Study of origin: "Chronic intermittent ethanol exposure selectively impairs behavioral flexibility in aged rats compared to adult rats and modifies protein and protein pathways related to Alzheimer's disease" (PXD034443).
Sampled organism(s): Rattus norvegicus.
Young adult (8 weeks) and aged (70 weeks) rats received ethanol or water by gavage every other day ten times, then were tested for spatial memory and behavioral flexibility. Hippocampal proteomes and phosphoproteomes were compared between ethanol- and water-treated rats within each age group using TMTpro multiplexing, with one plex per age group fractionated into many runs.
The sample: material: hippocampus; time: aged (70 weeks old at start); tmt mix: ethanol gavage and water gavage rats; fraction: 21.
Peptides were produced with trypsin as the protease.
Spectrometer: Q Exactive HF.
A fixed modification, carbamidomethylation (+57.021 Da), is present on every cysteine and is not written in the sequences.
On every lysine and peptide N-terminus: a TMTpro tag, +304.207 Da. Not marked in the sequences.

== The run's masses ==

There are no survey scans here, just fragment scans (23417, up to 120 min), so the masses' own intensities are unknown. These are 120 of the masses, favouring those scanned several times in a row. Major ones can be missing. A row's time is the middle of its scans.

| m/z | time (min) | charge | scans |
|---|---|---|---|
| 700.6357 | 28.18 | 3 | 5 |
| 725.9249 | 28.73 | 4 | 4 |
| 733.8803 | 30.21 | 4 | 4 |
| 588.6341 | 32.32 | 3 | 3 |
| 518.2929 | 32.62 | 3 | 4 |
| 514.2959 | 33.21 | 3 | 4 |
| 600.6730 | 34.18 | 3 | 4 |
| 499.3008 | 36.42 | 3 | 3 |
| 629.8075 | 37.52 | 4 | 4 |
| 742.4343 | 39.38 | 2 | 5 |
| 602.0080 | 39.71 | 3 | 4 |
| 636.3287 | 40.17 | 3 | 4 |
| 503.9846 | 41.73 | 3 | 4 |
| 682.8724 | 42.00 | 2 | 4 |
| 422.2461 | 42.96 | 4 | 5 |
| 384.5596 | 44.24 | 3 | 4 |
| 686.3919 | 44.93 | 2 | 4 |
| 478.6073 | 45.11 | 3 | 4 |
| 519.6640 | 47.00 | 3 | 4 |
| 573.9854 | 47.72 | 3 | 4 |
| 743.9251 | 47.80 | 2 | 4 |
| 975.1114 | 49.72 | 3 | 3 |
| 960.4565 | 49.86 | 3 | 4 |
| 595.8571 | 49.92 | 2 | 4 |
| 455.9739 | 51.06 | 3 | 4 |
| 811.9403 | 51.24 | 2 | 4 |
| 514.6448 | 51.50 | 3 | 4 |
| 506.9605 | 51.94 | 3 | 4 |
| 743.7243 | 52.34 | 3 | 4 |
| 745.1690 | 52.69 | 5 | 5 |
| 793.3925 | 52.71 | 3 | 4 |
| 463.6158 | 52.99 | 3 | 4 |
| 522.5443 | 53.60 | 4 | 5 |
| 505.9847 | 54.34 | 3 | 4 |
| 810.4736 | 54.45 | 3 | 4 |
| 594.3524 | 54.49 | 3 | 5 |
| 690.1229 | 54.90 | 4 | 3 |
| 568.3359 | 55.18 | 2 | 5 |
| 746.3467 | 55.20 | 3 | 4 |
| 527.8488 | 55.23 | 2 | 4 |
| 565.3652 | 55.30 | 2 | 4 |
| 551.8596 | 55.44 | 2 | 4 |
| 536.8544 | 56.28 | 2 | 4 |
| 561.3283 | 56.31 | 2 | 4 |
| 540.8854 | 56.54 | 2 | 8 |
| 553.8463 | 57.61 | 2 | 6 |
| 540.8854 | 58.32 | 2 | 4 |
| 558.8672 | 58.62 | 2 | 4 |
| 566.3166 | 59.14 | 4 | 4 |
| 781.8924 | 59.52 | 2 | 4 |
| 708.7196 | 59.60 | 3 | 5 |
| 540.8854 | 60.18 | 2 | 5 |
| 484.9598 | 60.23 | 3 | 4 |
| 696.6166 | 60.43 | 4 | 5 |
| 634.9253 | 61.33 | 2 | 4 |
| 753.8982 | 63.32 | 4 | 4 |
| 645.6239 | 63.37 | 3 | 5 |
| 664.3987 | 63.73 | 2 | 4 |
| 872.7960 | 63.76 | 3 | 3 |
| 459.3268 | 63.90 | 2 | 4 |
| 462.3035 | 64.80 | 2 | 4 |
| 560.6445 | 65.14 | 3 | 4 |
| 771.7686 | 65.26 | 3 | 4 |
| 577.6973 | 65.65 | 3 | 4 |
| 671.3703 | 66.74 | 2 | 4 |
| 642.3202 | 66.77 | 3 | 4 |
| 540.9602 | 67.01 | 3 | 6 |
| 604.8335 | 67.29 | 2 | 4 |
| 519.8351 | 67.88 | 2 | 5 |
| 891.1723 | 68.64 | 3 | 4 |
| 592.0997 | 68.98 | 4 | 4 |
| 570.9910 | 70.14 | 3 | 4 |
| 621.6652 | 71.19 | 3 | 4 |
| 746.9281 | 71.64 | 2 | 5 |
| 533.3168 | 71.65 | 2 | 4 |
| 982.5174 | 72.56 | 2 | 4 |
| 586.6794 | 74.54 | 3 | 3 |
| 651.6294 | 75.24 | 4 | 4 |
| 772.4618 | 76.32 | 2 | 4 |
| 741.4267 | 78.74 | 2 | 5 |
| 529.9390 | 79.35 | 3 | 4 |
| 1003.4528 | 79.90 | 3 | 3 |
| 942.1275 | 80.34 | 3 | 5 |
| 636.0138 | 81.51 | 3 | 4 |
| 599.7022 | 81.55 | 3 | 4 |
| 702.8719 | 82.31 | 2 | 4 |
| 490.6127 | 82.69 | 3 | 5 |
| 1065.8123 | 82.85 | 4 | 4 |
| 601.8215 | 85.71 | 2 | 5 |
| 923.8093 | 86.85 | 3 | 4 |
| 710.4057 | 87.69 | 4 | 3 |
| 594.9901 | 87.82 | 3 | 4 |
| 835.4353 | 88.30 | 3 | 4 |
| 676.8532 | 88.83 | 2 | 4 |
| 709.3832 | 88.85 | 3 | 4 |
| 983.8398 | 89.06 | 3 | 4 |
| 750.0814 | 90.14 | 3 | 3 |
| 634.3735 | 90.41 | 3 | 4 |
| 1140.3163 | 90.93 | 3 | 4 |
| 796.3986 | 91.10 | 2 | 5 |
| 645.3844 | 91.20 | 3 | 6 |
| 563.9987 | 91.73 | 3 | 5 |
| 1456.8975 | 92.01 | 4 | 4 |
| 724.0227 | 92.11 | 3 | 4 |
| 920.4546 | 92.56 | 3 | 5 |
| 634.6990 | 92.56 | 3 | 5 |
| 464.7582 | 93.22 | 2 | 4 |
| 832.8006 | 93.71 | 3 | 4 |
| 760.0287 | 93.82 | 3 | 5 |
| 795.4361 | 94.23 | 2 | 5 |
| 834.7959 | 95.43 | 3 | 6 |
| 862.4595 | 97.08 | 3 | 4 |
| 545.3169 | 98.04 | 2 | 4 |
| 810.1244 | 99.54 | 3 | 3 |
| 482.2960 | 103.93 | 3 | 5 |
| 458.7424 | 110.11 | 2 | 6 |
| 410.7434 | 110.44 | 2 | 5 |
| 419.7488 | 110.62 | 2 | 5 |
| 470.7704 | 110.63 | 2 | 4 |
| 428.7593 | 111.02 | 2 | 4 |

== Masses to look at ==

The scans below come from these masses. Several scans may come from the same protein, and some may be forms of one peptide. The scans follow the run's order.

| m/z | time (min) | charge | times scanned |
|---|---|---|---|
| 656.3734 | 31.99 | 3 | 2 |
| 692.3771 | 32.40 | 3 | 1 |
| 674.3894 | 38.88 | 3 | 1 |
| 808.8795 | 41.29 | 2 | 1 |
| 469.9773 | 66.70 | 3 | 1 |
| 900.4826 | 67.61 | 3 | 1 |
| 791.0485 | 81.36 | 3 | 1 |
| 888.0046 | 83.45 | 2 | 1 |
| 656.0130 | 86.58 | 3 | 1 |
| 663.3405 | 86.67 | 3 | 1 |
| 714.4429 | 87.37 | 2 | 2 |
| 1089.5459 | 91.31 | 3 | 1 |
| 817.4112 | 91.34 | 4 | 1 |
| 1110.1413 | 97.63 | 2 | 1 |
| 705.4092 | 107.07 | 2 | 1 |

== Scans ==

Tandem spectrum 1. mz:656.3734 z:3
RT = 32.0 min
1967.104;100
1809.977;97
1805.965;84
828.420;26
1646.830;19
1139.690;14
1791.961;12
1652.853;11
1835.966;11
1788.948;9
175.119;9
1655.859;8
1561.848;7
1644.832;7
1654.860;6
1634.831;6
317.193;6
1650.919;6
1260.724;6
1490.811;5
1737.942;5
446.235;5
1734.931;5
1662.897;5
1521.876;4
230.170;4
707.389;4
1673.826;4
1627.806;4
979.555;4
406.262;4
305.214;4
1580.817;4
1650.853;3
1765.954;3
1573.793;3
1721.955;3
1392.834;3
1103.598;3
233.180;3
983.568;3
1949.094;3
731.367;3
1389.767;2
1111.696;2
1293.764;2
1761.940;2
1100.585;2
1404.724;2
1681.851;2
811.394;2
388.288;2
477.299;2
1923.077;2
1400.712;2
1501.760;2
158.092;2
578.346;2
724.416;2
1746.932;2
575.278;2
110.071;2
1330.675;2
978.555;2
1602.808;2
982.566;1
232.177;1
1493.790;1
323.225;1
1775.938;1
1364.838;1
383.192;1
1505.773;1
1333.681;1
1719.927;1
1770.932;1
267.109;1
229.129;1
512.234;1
Likeliest peptide: TATEKPGVEEAAR
Confidence: confident, 99%
Protein: NADPH:adrenodoxin oxidoreductase, mitochondrial (Fdxr, P56522)
Interpreted peaks: prec at 1967.104; y8 at 828.420; b5 at 1139.690; y1 at 175.119; y12 at 1561.848; y3 at 317.193; b10 at 1650.919; y9 at 1260.724; y11 at 1490.811; y4 at 446.235; b9 at 1521.876; b4 at 707.389; b1 at 406.262; tag ion at 305.214; b11 at 1721.955; b8 at 1392.834; y7 at 731.367; y10 at 1389.767; a5 at 1111.696; b7 at 1293.764; y8-NH3 at 811.394; b2 at 477.299; y1-NH3 at 158.092; b3 at 578.346; y5 at 575.278; a8 at 1364.838; PGVE internal at 383.192; y2-NH3 at 229.129; PGVEE internal at 512.234

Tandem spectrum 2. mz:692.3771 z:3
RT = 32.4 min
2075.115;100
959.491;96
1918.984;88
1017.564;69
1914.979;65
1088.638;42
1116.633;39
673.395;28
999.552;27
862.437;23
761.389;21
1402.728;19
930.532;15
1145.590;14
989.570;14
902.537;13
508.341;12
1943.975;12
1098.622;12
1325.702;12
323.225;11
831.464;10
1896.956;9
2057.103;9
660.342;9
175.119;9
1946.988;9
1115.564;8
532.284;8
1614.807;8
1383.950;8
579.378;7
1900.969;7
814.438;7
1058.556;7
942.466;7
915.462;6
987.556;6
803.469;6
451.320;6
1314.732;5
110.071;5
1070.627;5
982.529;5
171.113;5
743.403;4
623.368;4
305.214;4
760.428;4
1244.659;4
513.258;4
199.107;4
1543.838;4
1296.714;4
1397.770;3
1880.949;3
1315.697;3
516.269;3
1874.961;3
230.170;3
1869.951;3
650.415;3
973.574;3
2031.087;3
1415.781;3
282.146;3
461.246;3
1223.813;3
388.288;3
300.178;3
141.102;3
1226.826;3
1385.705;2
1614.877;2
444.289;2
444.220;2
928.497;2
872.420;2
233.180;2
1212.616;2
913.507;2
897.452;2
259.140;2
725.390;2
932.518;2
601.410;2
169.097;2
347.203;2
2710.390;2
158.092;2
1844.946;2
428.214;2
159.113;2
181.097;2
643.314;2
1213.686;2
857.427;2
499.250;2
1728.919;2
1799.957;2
Likeliest peptide: RPDSAVSVPTTQANATR
Confidence: confident, 99%
Protein: APC regulator of WNT signaling pathway 2 (Apc2, A0ABK0LAD0)
Interpreted peaks: prec at 2075.115; y9 at 959.491; b7 at 1017.564; a8 at 1088.638; b8 at 1116.633; b3 at 673.395; b7-H2O at 999.552; y8 at 862.437; y7 at 761.389; y14 at 1402.728; b6 at 930.532; y11 at 1145.590; a7 at 989.570; a6 at 902.537; b8-H2O at 1098.622; b5 at 831.464; y6 at 660.342; y1 at 175.119; y5 at 532.284; y16 at 1614.807; b5-NH3 at 814.438; y10 at 1058.556; y9-NH3 at 942.466; a5 at 803.469; b10 at 1314.732; AV internal at 171.113; b4-NH3 at 743.403; tag ion at 305.214; b4 at 760.428; y12 at 1244.659; PT internal at 199.107; b12 at 1543.838; b10-H2O at 1296.714; b11-H2O at 1397.770; y13 at 1315.697; b11 at 1415.781; y4 at 461.246; y14-NH3 at 1385.705; b13 at 1614.877; y4-NH3 at 444.220; b6-NH3 at 913.507; y2-NH3 at 259.140; y3 at 347.203; y1-NH3 at 158.092; PTTQ internal at 428.214; PT-H2O internal at 181.097; y6-NH3 at 643.314; b9 at 1213.686; PTTQA internal at 499.250; b14 at 1728.919; b15 at 1799.957

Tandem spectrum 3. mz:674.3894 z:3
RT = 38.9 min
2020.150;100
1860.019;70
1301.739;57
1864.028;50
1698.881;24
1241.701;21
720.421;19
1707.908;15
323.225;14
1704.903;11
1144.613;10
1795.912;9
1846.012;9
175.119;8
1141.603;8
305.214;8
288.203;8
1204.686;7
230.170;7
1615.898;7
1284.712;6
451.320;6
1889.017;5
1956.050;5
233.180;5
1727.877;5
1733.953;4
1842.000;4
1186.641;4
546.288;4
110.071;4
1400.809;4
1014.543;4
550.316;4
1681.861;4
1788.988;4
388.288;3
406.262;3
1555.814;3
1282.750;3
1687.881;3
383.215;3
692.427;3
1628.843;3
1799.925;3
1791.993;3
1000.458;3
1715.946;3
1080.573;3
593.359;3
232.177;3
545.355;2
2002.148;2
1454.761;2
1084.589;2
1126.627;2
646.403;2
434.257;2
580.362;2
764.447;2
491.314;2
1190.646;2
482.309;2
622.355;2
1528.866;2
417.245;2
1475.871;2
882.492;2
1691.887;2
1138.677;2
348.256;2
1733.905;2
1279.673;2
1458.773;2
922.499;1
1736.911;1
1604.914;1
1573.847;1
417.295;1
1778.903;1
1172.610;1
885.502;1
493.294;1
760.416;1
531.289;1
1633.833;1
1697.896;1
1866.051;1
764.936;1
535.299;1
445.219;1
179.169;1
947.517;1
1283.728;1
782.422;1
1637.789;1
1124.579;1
Likeliest peptide: TSGAVPPKEEELR
Confidence: confident, 99%
Protein: Anaphase-promoting complex subunit 2 (Anapc2, F7EWF8)
Interpreted peaks: y8 at 1301.739; b5 at 720.421; y1 at 175.119; tag ion at 305.214; y2 at 288.203; y7 at 1204.686; y12 at 1615.898; y8-NH3 at 1284.712; b11 at 1733.953; y4 at 546.288; y9 at 1400.809; PPKEEE internal at 1014.543; b3 at 550.316; b1 at 406.262; a5 at 692.427; b11-H2O at 1715.946; y11 at 1528.866; y3 at 417.245; b9 at 1475.871; b10 at 1604.914; PPKEE internal at 885.502; b2 at 493.294; y11^2 at 764.936; y8-H2O at 1283.728

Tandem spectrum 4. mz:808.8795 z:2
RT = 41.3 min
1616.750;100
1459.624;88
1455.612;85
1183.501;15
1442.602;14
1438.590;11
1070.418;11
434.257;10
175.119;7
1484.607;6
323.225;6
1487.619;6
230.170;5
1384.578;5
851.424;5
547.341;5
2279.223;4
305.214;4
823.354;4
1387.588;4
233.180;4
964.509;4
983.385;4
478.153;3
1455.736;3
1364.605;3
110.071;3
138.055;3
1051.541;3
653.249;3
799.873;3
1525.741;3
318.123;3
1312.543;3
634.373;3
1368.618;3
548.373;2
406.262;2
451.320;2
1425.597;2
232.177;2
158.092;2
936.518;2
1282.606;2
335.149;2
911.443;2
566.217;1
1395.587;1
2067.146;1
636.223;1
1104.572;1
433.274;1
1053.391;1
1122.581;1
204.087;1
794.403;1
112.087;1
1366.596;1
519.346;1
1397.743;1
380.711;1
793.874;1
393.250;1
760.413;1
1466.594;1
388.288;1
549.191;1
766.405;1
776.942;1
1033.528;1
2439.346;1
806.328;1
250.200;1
Likeliest peptide: EISCGLSACCR
Confidence: confident, 99%
Protein: ubiquitinyl hydrolase 1 (Usp32, A0ABK0LXJ2)
Interpreted peaks: prec at 1616.750; y10 at 1183.501; y9 at 1070.418; b1 at 434.257; y1 at 175.119; b5 at 851.424; b2 at 547.341; tag ion at 305.214; y7 at 823.354; b6 at 964.509; y8 at 983.385; y3-NH3 at 478.153; b7 at 1051.541; y5 at 653.249; prec-H2O^2 at 799.873; y2-NH3 at 318.123; b3 at 634.373; a1 at 406.262; y1-NH3 at 158.092; a6 at 936.518; b9 at 1282.606; y2 at 335.149; y4 at 566.217; y5-NH3 at 636.223; b8-H2O at 1104.572; y9-NH3 at 1053.391; b8 at 1122.581; b4 at 794.403; R-NH3 immonium at 112.087; a2 at 519.346; y4-NH3 at 549.191; a4 at 766.405; b7-H2O at 1033.528; y7-NH3 at 806.328

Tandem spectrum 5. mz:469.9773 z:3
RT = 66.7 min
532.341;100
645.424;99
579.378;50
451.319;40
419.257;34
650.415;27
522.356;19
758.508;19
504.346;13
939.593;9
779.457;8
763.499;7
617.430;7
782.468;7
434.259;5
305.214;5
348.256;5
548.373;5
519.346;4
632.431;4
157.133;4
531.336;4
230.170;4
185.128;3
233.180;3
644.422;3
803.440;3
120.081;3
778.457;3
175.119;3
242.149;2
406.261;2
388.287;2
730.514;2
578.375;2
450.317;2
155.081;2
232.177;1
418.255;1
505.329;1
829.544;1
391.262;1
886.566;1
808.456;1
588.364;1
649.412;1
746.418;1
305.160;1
Likeliest peptide: NLLLAGAK
Confidence: confident, 99%
Protein: Ankyrin repeat and FYVE domain containing 1 (Ankfy1, A0A8I5Y6Q8)
Interpreted peaks: b2 at 532.341; b3 at 645.424; y3 at 579.378; y1 at 451.319; b1 at 419.257; y4 at 650.415; y2 at 522.356; b4 at 758.508; a2 at 504.346; b7-H2O at 939.593; y5 at 763.499; a3 at 617.430; tag ion at 305.214; LA-CO internal at 157.133; LA internal at 185.128; LAG internal at 242.149; a4 at 730.514; y2-NH3 at 505.329; b5 at 829.544; a1 at 391.262; b6 at 886.566

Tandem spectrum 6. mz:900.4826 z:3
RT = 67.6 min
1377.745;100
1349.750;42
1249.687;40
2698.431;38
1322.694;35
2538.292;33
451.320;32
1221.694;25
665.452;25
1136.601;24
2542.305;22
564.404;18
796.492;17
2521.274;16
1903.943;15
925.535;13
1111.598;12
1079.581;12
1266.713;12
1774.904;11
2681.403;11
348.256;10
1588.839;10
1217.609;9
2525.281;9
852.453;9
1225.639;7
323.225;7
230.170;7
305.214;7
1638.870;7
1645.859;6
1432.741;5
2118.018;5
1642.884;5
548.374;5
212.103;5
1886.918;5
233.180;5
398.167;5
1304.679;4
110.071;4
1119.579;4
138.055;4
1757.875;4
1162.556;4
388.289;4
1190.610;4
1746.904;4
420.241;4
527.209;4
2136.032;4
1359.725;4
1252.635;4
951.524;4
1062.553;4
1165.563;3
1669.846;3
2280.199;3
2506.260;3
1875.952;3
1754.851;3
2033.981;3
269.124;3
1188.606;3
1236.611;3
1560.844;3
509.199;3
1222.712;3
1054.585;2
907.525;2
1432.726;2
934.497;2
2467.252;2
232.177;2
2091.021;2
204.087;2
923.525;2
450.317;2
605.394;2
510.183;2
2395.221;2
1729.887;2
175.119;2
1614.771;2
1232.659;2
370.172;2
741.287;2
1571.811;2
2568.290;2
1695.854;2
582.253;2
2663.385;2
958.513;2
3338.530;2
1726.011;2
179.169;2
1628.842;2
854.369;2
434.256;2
Likeliest peptide: DRFEVQGLQPNGEEMTLK
Confidence: confident, 99%
Protein: Ubiquitin-like modifier-activating enzyme 1 (Uba1, Q5U300)
Interpreted peaks: b9 at 1377.745; a9 at 1349.750; b8 at 1249.687; y9 at 1322.694; y1 at 451.320; a8 at 1221.694; y3 at 665.452; b7 at 1136.601; y2 at 564.404; y4 at 796.492; b14 at 1903.943; y5 at 925.535; y7 at 1111.598; b6 at 1079.581; b13 at 1774.904; b11 at 1588.839; b4 at 852.453; y8 at 1225.639; tag ion at 305.214; b12 at 1645.859; y10-H2O at 1432.741; b16-H2O at 2118.018; PN internal at 212.103; b14-NH3 at 1886.918; PNGE internal at 398.167; y9-H2O at 1304.679; b7-NH3 at 1119.579; b13-NH3 at 1757.875; a13 at 1746.904; b1 at 420.241; PNGEE internal at 527.209; b16 at 2136.032; b9-H2O at 1359.725; b5 at 951.524; y16^2 at 1062.553; y17 at 2280.199; a14 at 1875.952; PNG internal at 269.124; a11 at 1560.844; y6 at 1054.585; y5-H2O at 907.525; b5-NH3 at 934.497; a5 at 923.525; b8-NH3 at 1232.659; b11-NH3 at 1571.811; b12-NH3 at 1628.842

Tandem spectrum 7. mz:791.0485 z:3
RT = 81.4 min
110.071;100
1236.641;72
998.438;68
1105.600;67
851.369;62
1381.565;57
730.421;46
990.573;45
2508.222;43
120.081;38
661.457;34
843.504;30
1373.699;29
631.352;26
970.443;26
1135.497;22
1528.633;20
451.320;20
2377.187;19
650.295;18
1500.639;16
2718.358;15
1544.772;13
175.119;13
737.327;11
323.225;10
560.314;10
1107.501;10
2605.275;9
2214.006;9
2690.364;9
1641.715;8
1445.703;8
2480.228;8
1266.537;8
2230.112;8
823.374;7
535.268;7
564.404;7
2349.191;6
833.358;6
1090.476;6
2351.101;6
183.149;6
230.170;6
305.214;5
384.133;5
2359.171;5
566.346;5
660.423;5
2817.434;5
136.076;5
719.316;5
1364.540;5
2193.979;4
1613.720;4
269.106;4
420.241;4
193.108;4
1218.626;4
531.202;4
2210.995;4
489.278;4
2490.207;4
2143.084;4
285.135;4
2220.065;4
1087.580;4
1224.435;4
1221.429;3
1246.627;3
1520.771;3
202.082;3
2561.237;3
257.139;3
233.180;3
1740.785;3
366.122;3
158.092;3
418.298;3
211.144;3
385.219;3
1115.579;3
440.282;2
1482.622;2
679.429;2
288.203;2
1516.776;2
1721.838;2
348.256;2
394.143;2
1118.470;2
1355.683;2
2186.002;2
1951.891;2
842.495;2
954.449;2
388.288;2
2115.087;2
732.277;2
Likeliest peptide: DDDSNFHMDFIVAASNLR
Confidence: confident, 99%
Protein: Ubiquitin-like modifier-activating enzyme 1 (Uba1, Q5U300)
Interpreted peaks: H immonium at 110.071; y11 at 1236.641; b6 at 998.438; y10 at 1105.600; b5 at 851.369; b9 at 1381.565; y7 at 730.421; y9 at 990.573; F immonium at 120.081; y8 at 843.504; y12 at 1373.699; y6 at 631.352; a6 at 970.443; b7 at 1135.497; b10 at 1528.633; b3 at 650.295; a10 at 1500.639; y1 at 175.119; b4 at 737.327; y5 at 560.314; a7 at 1107.501; b11 at 1641.715; b8 at 1266.537; a5 at 823.374; b2 at 535.268; b5-H2O at 833.358; tag ion at 305.214; HMD internal at 384.133; b4-H2O at 719.316; b9-NH3 at 1364.540; a11 at 1613.720; HM internal at 269.106; b1 at 420.241; y11-H2O at 1218.626; FHMD internal at 531.202; y4 at 489.278; FH internal at 285.135; y10-H2O at 1087.580; y13 at 1520.771; SN internal at 202.082; FH-CO internal at 257.139; b12 at 1740.785; y1-NH3 at 158.092; y3-NH3 at 385.219; y2 at 288.203; y15 at 1721.838; MDF internal at 394.143; b7-NH3 at 1118.470; y12-H2O at 1355.683; y17 at 1951.891

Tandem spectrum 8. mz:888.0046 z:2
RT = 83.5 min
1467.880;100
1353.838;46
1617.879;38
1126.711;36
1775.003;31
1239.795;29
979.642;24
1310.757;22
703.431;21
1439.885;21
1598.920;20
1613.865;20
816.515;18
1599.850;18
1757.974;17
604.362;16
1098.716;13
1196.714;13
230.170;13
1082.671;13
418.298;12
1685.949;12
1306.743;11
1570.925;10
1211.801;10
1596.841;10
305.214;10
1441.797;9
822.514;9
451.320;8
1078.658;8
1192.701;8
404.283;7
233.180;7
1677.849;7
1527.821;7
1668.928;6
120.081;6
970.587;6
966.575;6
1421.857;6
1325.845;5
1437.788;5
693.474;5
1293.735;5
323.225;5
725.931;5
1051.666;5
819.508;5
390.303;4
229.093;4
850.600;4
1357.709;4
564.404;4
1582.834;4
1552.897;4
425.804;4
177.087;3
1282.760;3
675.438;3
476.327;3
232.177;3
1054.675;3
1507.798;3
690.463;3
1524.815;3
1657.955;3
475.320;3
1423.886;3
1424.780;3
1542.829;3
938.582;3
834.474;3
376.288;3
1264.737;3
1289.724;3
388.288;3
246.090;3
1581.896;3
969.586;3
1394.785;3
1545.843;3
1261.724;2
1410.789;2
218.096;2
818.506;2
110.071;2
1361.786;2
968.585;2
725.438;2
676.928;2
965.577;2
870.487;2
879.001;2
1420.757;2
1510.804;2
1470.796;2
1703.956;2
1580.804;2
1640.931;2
Likeliest peptide: LKEFLNNMSA
Confidence: confident, 99%
Protein: Lysophospholipase D GDPD1 (Gdpd1, Q0VGK4)
Interpreted peaks: b7 at 1467.880; b6 at 1353.838; b4 at 1126.711; prec at 1775.003; b5 at 1239.795; b3 at 979.642; a7 at 1439.885; b8 at 1598.920; a4 at 1098.716; b1 at 418.298; b9 at 1685.949; a8 at 1570.925; a5 at 1211.801; tag ion at 305.214; b9-NH3 at 1668.928; F immonium at 120.081; a6 at 1325.845; b7-NH3^2 at 725.931; a1 at 390.303; b2 at 850.600; y9 at 1357.709; y2 at 177.087; a9 at 1657.955; b9-H2O^2 at 834.474; b8-NH3 at 1581.896; b7-H2O^2 at 725.438; prec-H2O^2 at 879.001

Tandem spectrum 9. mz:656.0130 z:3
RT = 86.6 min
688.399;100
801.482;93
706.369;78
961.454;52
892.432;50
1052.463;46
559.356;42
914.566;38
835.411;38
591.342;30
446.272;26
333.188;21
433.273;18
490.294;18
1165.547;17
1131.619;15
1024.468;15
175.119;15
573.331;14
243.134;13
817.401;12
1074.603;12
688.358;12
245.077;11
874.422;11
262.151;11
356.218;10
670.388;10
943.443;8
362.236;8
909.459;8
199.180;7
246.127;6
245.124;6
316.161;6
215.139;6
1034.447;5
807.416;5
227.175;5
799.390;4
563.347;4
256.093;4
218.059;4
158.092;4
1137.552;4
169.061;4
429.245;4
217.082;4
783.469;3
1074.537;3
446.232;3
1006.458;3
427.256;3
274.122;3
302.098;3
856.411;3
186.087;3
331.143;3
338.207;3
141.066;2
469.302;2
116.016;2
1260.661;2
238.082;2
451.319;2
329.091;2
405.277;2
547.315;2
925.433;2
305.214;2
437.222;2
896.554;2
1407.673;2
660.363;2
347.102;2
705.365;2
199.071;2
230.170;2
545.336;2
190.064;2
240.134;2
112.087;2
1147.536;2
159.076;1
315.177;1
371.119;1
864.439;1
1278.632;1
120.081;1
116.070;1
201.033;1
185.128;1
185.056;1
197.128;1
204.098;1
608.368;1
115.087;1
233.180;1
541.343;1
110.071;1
Likeliest peptide: GAGTDEGCLIEILASR
Confidence: confident, 99%
Protein: Annexin A4 (Anxa4, P55260)
Interpreted peaks: y6 at 688.399; y7 at 801.482; b5 at 706.369; b7 at 892.432; b8 at 1052.463; y5 at 559.356; y8 at 914.566; b6 at 835.411; b4 at 591.342; y4 at 446.272; y3 at 333.188; b2 at 433.273; b3 at 490.294; b9 at 1165.547; y10 at 1131.619; a8 at 1024.468; y1 at 175.119; b4-H2O at 573.331; IE internal at 243.134; b6-H2O at 817.401; y9 at 1074.603; DE internal at 245.077; b7-H2O at 874.422; y2 at 262.151; LIE internal at 356.218; y6-H2O at 670.388; b1 at 362.236; LI-CO internal at 199.180; CL-CO internal at 246.127; y2-NH3 at 245.124; y3-NH3 at 316.161; IE-CO internal at 215.139; b8-H2O at 1034.447; a6 at 807.416; LI internal at 227.175; a4 at 563.347; GC internal at 218.059; y1-NH3 at 158.092; a9 at 1137.552; y4-NH3 at 429.245; TD internal at 217.082; y7-H2O at 783.469; EILA internal at 427.256; CL internal at 274.122; DEG internal at 302.098; GCL internal at 331.143; LIE-H2O internal at 338.207; GT-H2O internal at 141.066; LIEI internal at 469.302; y11 at 1260.661; EGC-H2O internal at 329.091; a2 at 405.277; tag ion at 305.214; y8-H2O at 896.554; b11 at 1407.673; EGC internal at 347.102; TD-H2O internal at 199.071; GC-CO internal at 190.064; R-NH3 immonium at 112.087; b9-H2O at 1147.536; GT internal at 159.076; y3-H2O at 315.177; a7 at 864.439; b10 at 1278.632; LA internal at 185.128; y5-H2O at 541.343

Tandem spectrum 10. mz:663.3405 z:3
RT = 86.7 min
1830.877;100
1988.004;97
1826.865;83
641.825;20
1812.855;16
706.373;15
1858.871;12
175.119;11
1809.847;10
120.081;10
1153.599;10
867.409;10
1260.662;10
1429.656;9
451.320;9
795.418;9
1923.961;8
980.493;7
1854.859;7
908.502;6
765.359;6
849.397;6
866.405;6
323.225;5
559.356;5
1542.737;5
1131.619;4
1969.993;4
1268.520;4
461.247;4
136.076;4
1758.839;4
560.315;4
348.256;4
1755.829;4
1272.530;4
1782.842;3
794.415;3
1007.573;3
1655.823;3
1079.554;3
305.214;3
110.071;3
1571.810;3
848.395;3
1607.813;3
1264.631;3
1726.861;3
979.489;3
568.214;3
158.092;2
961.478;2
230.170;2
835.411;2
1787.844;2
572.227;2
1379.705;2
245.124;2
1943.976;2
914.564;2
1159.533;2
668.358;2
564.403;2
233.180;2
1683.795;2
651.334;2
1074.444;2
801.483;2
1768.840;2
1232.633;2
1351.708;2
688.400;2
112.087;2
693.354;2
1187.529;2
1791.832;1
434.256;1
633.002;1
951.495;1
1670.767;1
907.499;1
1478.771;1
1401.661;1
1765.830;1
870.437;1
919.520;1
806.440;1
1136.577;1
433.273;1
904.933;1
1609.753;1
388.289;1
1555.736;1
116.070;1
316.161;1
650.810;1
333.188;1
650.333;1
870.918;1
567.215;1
Likeliest peptide: GAGTDEGCLIEILASR, carrying a sodium ion in place of a proton (+21.982 Da) at an undetermined site
Confidence: tentative, 40%
Runners-up: something unlisted (tentative, 60%)
Protein: Annexin A4 (Anxa4, P55260), if the peptide is right
Interpreted peaks: prec at 1988.004; y11^2 at 641.825; b5 at 706.373; y1 at 175.119; b11 at 1429.656; y5 at 559.356; b12 at 1542.737; y10 at 1131.619; b13 at 1655.823; tag ion at 305.214; y11-H2O at 1264.631; b14 at 1726.861; y1-NH3 at 158.092; y2-NH3 at 245.124; y8 at 914.564; a9 at 1159.533; b8 at 1074.444; y7 at 801.483; y6 at 688.400; R-NH3 immonium at 112.087; b9 at 1187.529; a11 at 1401.661; b2 at 433.273; y15-NH3 at 1609.753; y14 at 1555.736; y3-NH3 at 316.161; y3 at 333.188

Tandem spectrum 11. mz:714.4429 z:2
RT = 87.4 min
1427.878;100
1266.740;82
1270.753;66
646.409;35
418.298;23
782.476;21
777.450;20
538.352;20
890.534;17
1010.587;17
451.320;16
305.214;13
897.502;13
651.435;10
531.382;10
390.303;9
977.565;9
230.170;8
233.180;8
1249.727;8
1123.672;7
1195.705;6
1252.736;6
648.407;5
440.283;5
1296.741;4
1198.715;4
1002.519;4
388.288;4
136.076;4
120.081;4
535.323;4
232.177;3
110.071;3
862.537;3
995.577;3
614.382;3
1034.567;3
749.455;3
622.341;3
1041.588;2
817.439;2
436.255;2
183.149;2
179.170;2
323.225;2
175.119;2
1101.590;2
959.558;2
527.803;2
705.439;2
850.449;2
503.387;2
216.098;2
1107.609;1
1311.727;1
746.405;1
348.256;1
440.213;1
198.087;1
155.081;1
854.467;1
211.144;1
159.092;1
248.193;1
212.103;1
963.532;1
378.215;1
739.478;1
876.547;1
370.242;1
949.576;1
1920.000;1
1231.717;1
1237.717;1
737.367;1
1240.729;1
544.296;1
Likeliest peptide: LLDMLSK
Confidence: confident, 99%
Protein: Ankyrin repeat and FYVE domain containing 1 (Ankfy1, A0A8I5Y6Q8)
Interpreted peaks: prec at 1427.878; b3 at 646.409; b1 at 418.298; y4 at 782.476; b4 at 777.450; y2 at 538.352; b5 at 890.534; y6 at 1010.587; y1 at 451.320; tag ion at 305.214; y5 at 897.502; y3 at 651.435; b2 at 531.382; a1 at 390.303; b6 at 977.565; a5 at 862.537; a4 at 749.455; b6-H2O at 959.558; prec-H2O^2 at 705.439; a2 at 503.387; a6 at 949.576

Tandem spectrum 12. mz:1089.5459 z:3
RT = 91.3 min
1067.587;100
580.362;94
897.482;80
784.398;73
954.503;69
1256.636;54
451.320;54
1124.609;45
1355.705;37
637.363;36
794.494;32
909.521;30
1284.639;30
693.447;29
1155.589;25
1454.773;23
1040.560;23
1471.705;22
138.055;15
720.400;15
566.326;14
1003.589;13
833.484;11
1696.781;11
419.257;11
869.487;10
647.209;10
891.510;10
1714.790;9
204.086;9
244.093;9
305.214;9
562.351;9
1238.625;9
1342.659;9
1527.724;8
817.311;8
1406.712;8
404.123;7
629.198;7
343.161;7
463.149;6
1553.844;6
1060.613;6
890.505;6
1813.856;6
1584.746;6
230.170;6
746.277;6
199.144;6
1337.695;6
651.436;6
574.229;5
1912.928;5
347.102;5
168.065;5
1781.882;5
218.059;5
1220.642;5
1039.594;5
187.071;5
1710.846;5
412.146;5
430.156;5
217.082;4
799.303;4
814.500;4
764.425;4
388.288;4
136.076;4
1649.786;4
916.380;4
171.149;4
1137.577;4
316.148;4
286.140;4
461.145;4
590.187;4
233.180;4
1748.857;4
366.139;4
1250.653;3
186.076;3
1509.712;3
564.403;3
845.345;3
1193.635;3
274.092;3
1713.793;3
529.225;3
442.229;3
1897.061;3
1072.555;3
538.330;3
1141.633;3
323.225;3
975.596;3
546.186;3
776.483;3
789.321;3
Likeliest peptide: NFAM(ox)IGLGCGEGGEVVVTDMDTIEK
Confidence: confident, 99%
Protein: Ubiquitin-like modifier-activating enzyme 1 (Uba1, Q5U300)
Interpreted peaks: b7 at 1067.587; y2 at 580.362; b5 at 897.482; b4 at 784.398; b6 at 954.503; y8 at 1256.636; y1 at 451.320; b8 at 1124.609; y9 at 1355.705; b3 at 637.363; y4 at 794.494; y5 at 909.521; b9 at 1284.639; y3 at 693.447; y7 at 1155.589; y10 at 1454.773; y6 at 1040.560; b4-CH4SO at 720.400; b2 at 566.326; b7-CH4SO at 1003.589; b5-CH4SO at 833.484; b1 at 419.257; a5 at 869.487; y5-H2O at 891.510; GEG internal at 244.093; tag ion at 305.214; y2-H2O at 562.351; y8-H2O at 1238.625; b12 at 1527.724; b11-CH4SO at 1406.712; GCGE internal at 404.123; GGEV internal at 343.161; TDMD internal at 463.149; y11 at 1553.844; b8-CH4SO at 1060.613; b6-CH4SO at 890.505; b13 at 1584.746; VV internal at 199.144; y9-H2O at 1337.695; CGE internal at 347.102; GC internal at 218.059; b9-CH4SO at 1220.642; a7 at 1039.594; GE internal at 187.071; TD internal at 217.082; b14-CH4SO at 1649.786; VV-CO internal at 171.149; y7-H2O at 1137.577; VTD internal at 316.148; GEV internal at 286.140; b15-CH4SO at 1748.857; b12-H2O at 1509.712; b14 at 1713.793; a2 at 538.330; y4-H2O at 776.483

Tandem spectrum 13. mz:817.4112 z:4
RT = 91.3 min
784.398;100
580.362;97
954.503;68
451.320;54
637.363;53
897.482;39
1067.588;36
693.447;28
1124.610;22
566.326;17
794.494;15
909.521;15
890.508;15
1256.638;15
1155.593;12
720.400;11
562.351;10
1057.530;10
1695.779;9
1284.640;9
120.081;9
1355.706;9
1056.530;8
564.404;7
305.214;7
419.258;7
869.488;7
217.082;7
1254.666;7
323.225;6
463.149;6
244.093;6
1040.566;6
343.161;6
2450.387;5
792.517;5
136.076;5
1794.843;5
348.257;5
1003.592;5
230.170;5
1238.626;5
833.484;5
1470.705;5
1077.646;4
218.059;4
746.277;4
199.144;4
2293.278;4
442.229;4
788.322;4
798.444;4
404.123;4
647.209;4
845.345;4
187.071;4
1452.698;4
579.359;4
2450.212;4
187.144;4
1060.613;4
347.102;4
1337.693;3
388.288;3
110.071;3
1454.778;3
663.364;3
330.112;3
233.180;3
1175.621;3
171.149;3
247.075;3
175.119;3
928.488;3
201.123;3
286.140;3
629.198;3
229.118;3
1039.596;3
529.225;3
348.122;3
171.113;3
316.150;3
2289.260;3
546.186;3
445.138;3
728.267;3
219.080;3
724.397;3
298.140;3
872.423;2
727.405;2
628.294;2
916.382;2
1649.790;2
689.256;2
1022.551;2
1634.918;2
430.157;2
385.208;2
Same neutral mass as scan 12, in a different charge state and at about the same time. Recurring here: scan 12's y3, y4, y5, y6, y7, y8, y9 and y10.
Likeliest peptide: NFAM(ox)IGLGCGEGGEVVVTDMDTIEK
Confidence: confident, 99%
Protein: Ubiquitin-like modifier-activating enzyme 1 (Uba1, Q5U300)
Interpreted peaks: b4 at 784.398; y2 at 580.362; b6 at 954.503; y1 at 451.320; b3 at 637.363; b5 at 897.482; b7 at 1067.588; y3 at 693.447; b8 at 1124.610; b2 at 566.326; y4 at 794.494; y5 at 909.521; b6-CH4SO at 890.508; y8 at 1256.638; y7 at 1155.593; b4-CH4SO at 720.400; y2-H2O at 562.351; b14-H2O at 1695.779; b9 at 1284.640; F immonium at 120.081; y9 at 1355.706; tag ion at 305.214; b1 at 419.258; a5 at 869.488; TD internal at 217.082; TDMD internal at 463.149; GEG internal at 244.093; y6 at 1040.566; GGEV internal at 343.161; b15-H2O at 1794.843; b7-CH4SO at 1003.592; y8-H2O at 1238.626; b5-CH4SO at 833.484; b11 at 1470.705; GC internal at 218.059; VV internal at 199.144; GCGE internal at 404.123; GE internal at 187.071; b11-H2O at 1452.698; b8-CH4SO at 1060.613; CGE internal at 347.102; y9-H2O at 1337.693; y10 at 1454.778; TDM-H2O internal at 330.112; VV-CO internal at 171.149; DM internal at 247.075; VT internal at 201.123; GEV internal at 286.140; EV internal at 229.118; a7 at 1039.596; TDM internal at 348.122; IG internal at 171.113; VTD internal at 316.150; AM(ox) internal at 219.080; VTD-H2O internal at 298.140; b14-CH4SO at 1649.790; y6-H2O at 1022.551; GEVV internal at 385.208

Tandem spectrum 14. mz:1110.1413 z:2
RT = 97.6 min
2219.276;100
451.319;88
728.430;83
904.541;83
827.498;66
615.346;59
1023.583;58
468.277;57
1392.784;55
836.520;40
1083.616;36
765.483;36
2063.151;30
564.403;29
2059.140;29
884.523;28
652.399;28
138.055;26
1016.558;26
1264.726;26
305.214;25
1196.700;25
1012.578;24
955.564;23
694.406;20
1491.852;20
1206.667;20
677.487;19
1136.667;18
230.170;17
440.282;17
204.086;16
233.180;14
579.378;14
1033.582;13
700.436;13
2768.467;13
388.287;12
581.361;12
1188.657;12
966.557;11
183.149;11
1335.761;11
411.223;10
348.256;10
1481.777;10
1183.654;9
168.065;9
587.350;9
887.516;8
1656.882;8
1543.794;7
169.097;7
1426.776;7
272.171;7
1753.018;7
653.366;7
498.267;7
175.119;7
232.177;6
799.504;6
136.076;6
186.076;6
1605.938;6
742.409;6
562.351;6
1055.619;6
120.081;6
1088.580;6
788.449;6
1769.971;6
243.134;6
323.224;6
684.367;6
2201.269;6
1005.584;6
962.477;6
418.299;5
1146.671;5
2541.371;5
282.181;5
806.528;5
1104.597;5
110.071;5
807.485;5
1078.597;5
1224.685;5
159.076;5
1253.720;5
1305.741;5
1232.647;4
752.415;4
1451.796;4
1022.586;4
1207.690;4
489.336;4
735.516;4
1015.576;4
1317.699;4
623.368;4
Likeliest peptide: YFLVGAGAIGCELLK
Confidence: confident, 99%
Protein: Ubiquitin-like modifier-activating enzyme 1 (Uba1, Q5U300)
Interpreted peaks: prec at 2219.276; y1 at 451.319; b3 at 728.430; b4 at 827.498; b2 at 615.346; y6 at 1023.583; b1 at 468.277; y11 at 1392.784; b8 at 1083.616; y2 at 564.403; b5 at 884.523; y9 at 1264.726; tag ion at 305.214; b9 at 1196.700; b7 at 1012.578; b6 at 955.564; y12 at 1491.852; y3 at 677.487; y7 at 1136.667; a1 at 440.282; a3 at 700.436; y5 at 966.557; y10 at 1335.761; a2 at 587.350; a4 at 799.504; Y immonium at 136.076; a8 at 1055.619; F immonium at 120.081; EL internal at 243.134; y4 at 806.528; b10 at 1253.720

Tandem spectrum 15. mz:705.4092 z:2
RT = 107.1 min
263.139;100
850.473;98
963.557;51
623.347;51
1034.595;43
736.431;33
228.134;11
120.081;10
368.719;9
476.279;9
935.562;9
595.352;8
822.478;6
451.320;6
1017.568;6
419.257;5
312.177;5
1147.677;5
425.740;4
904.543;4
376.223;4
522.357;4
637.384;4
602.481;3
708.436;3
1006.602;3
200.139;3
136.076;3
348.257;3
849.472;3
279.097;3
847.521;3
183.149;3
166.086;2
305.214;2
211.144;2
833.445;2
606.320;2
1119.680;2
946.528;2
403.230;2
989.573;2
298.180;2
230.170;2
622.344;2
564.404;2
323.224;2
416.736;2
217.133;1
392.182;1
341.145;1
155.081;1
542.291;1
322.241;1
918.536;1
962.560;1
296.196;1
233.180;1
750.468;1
Likeliest peptide: NGFLNLALPF
Confidence: confident, 99%
Protein: Ubiquitin-like modifier-activating enzyme 1 (Uba1, Q5U300)
Interpreted peaks: y2 at 263.139; b5 at 850.473; b6 at 963.557; b3 at 623.347; b7 at 1034.595; b4 at 736.431; LN internal at 228.134; F immonium at 120.081; b2 at 476.279; a6 at 935.562; a3 at 595.352; a5 at 822.478; b7-NH3 at 1017.568; b1 at 419.257; b8 at 1147.677; y3 at 376.223; a4 at 708.436; a7 at 1006.602; LN-CO internal at 200.139; LP-CO internal at 183.149; y1 at 166.086; tag ion at 305.214; LP internal at 211.144; b5-NH3 at 833.445; b3-NH3 at 606.320; a8 at 1119.680; b6-NH3 at 946.528

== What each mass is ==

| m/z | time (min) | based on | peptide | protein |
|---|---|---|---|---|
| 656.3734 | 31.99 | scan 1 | TATEKPGVEEAAR | Fdxr |
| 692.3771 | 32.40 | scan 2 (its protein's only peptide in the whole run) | RPDSAVSVPTTQANATR | Apc2 (rests on one peptide) |
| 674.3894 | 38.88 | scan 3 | TSGAVPPKEEELR | Anapc2 |
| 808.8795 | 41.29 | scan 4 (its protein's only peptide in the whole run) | EISCGLSACCR | Usp32 (rests on one peptide) |
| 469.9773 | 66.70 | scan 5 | NLLLAGAK | Ankfy1 |
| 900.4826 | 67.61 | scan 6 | DRFEVQGLQPNGEEMTLK | Uba1 |
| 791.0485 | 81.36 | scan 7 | DDDSNFHMDFIVAASNLR | Uba1 |
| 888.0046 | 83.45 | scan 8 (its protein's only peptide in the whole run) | LKEFLNNMSA | Gdpd1 (rests on one peptide) |
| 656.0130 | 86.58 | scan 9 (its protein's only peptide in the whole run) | GAGTDEGCLIEILASR | Anxa4 (rests on one peptide) |
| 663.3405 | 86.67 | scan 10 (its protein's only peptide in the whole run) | GAGTDEGCLIEILASR, carrying a sodium ion in place of a proton (+21.982 Da) at an undetermined site (only a guess) | Anxa4, if the peptide is right (rests on one peptide) |
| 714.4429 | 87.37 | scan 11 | LLDMLSK | Ankfy1 |
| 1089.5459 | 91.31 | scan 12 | NFAM(ox)IGLGCGEGGEVVVTDMDTIEK | Uba1 |
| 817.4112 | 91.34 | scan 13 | NFAM(ox)IGLGCGEGGEVVVTDMDTIEK | Uba1 |
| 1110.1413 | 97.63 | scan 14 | YFLVGAGAIGCELLK | Uba1 |
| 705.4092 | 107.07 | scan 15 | NGFLNLALPF | Uba1 |

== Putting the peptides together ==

- Scans 5 and 11: 2 peptides of Ankyrin repeat and FYVE domain containing 1 (Ankfy1, A0A8I5Y6Q8). These scans cover residues 934-941 and 1104-1110 of its 1179 residues.
- Scans 6, 7, 12, 13, 14 and 15: 5 peptides of Ubiquitin-like modifier-activating enzyme 1 (Uba1, Q5U300). These scans cover residues 471-510, 852-869, 924-933 and 956-973 of its 1058 residues.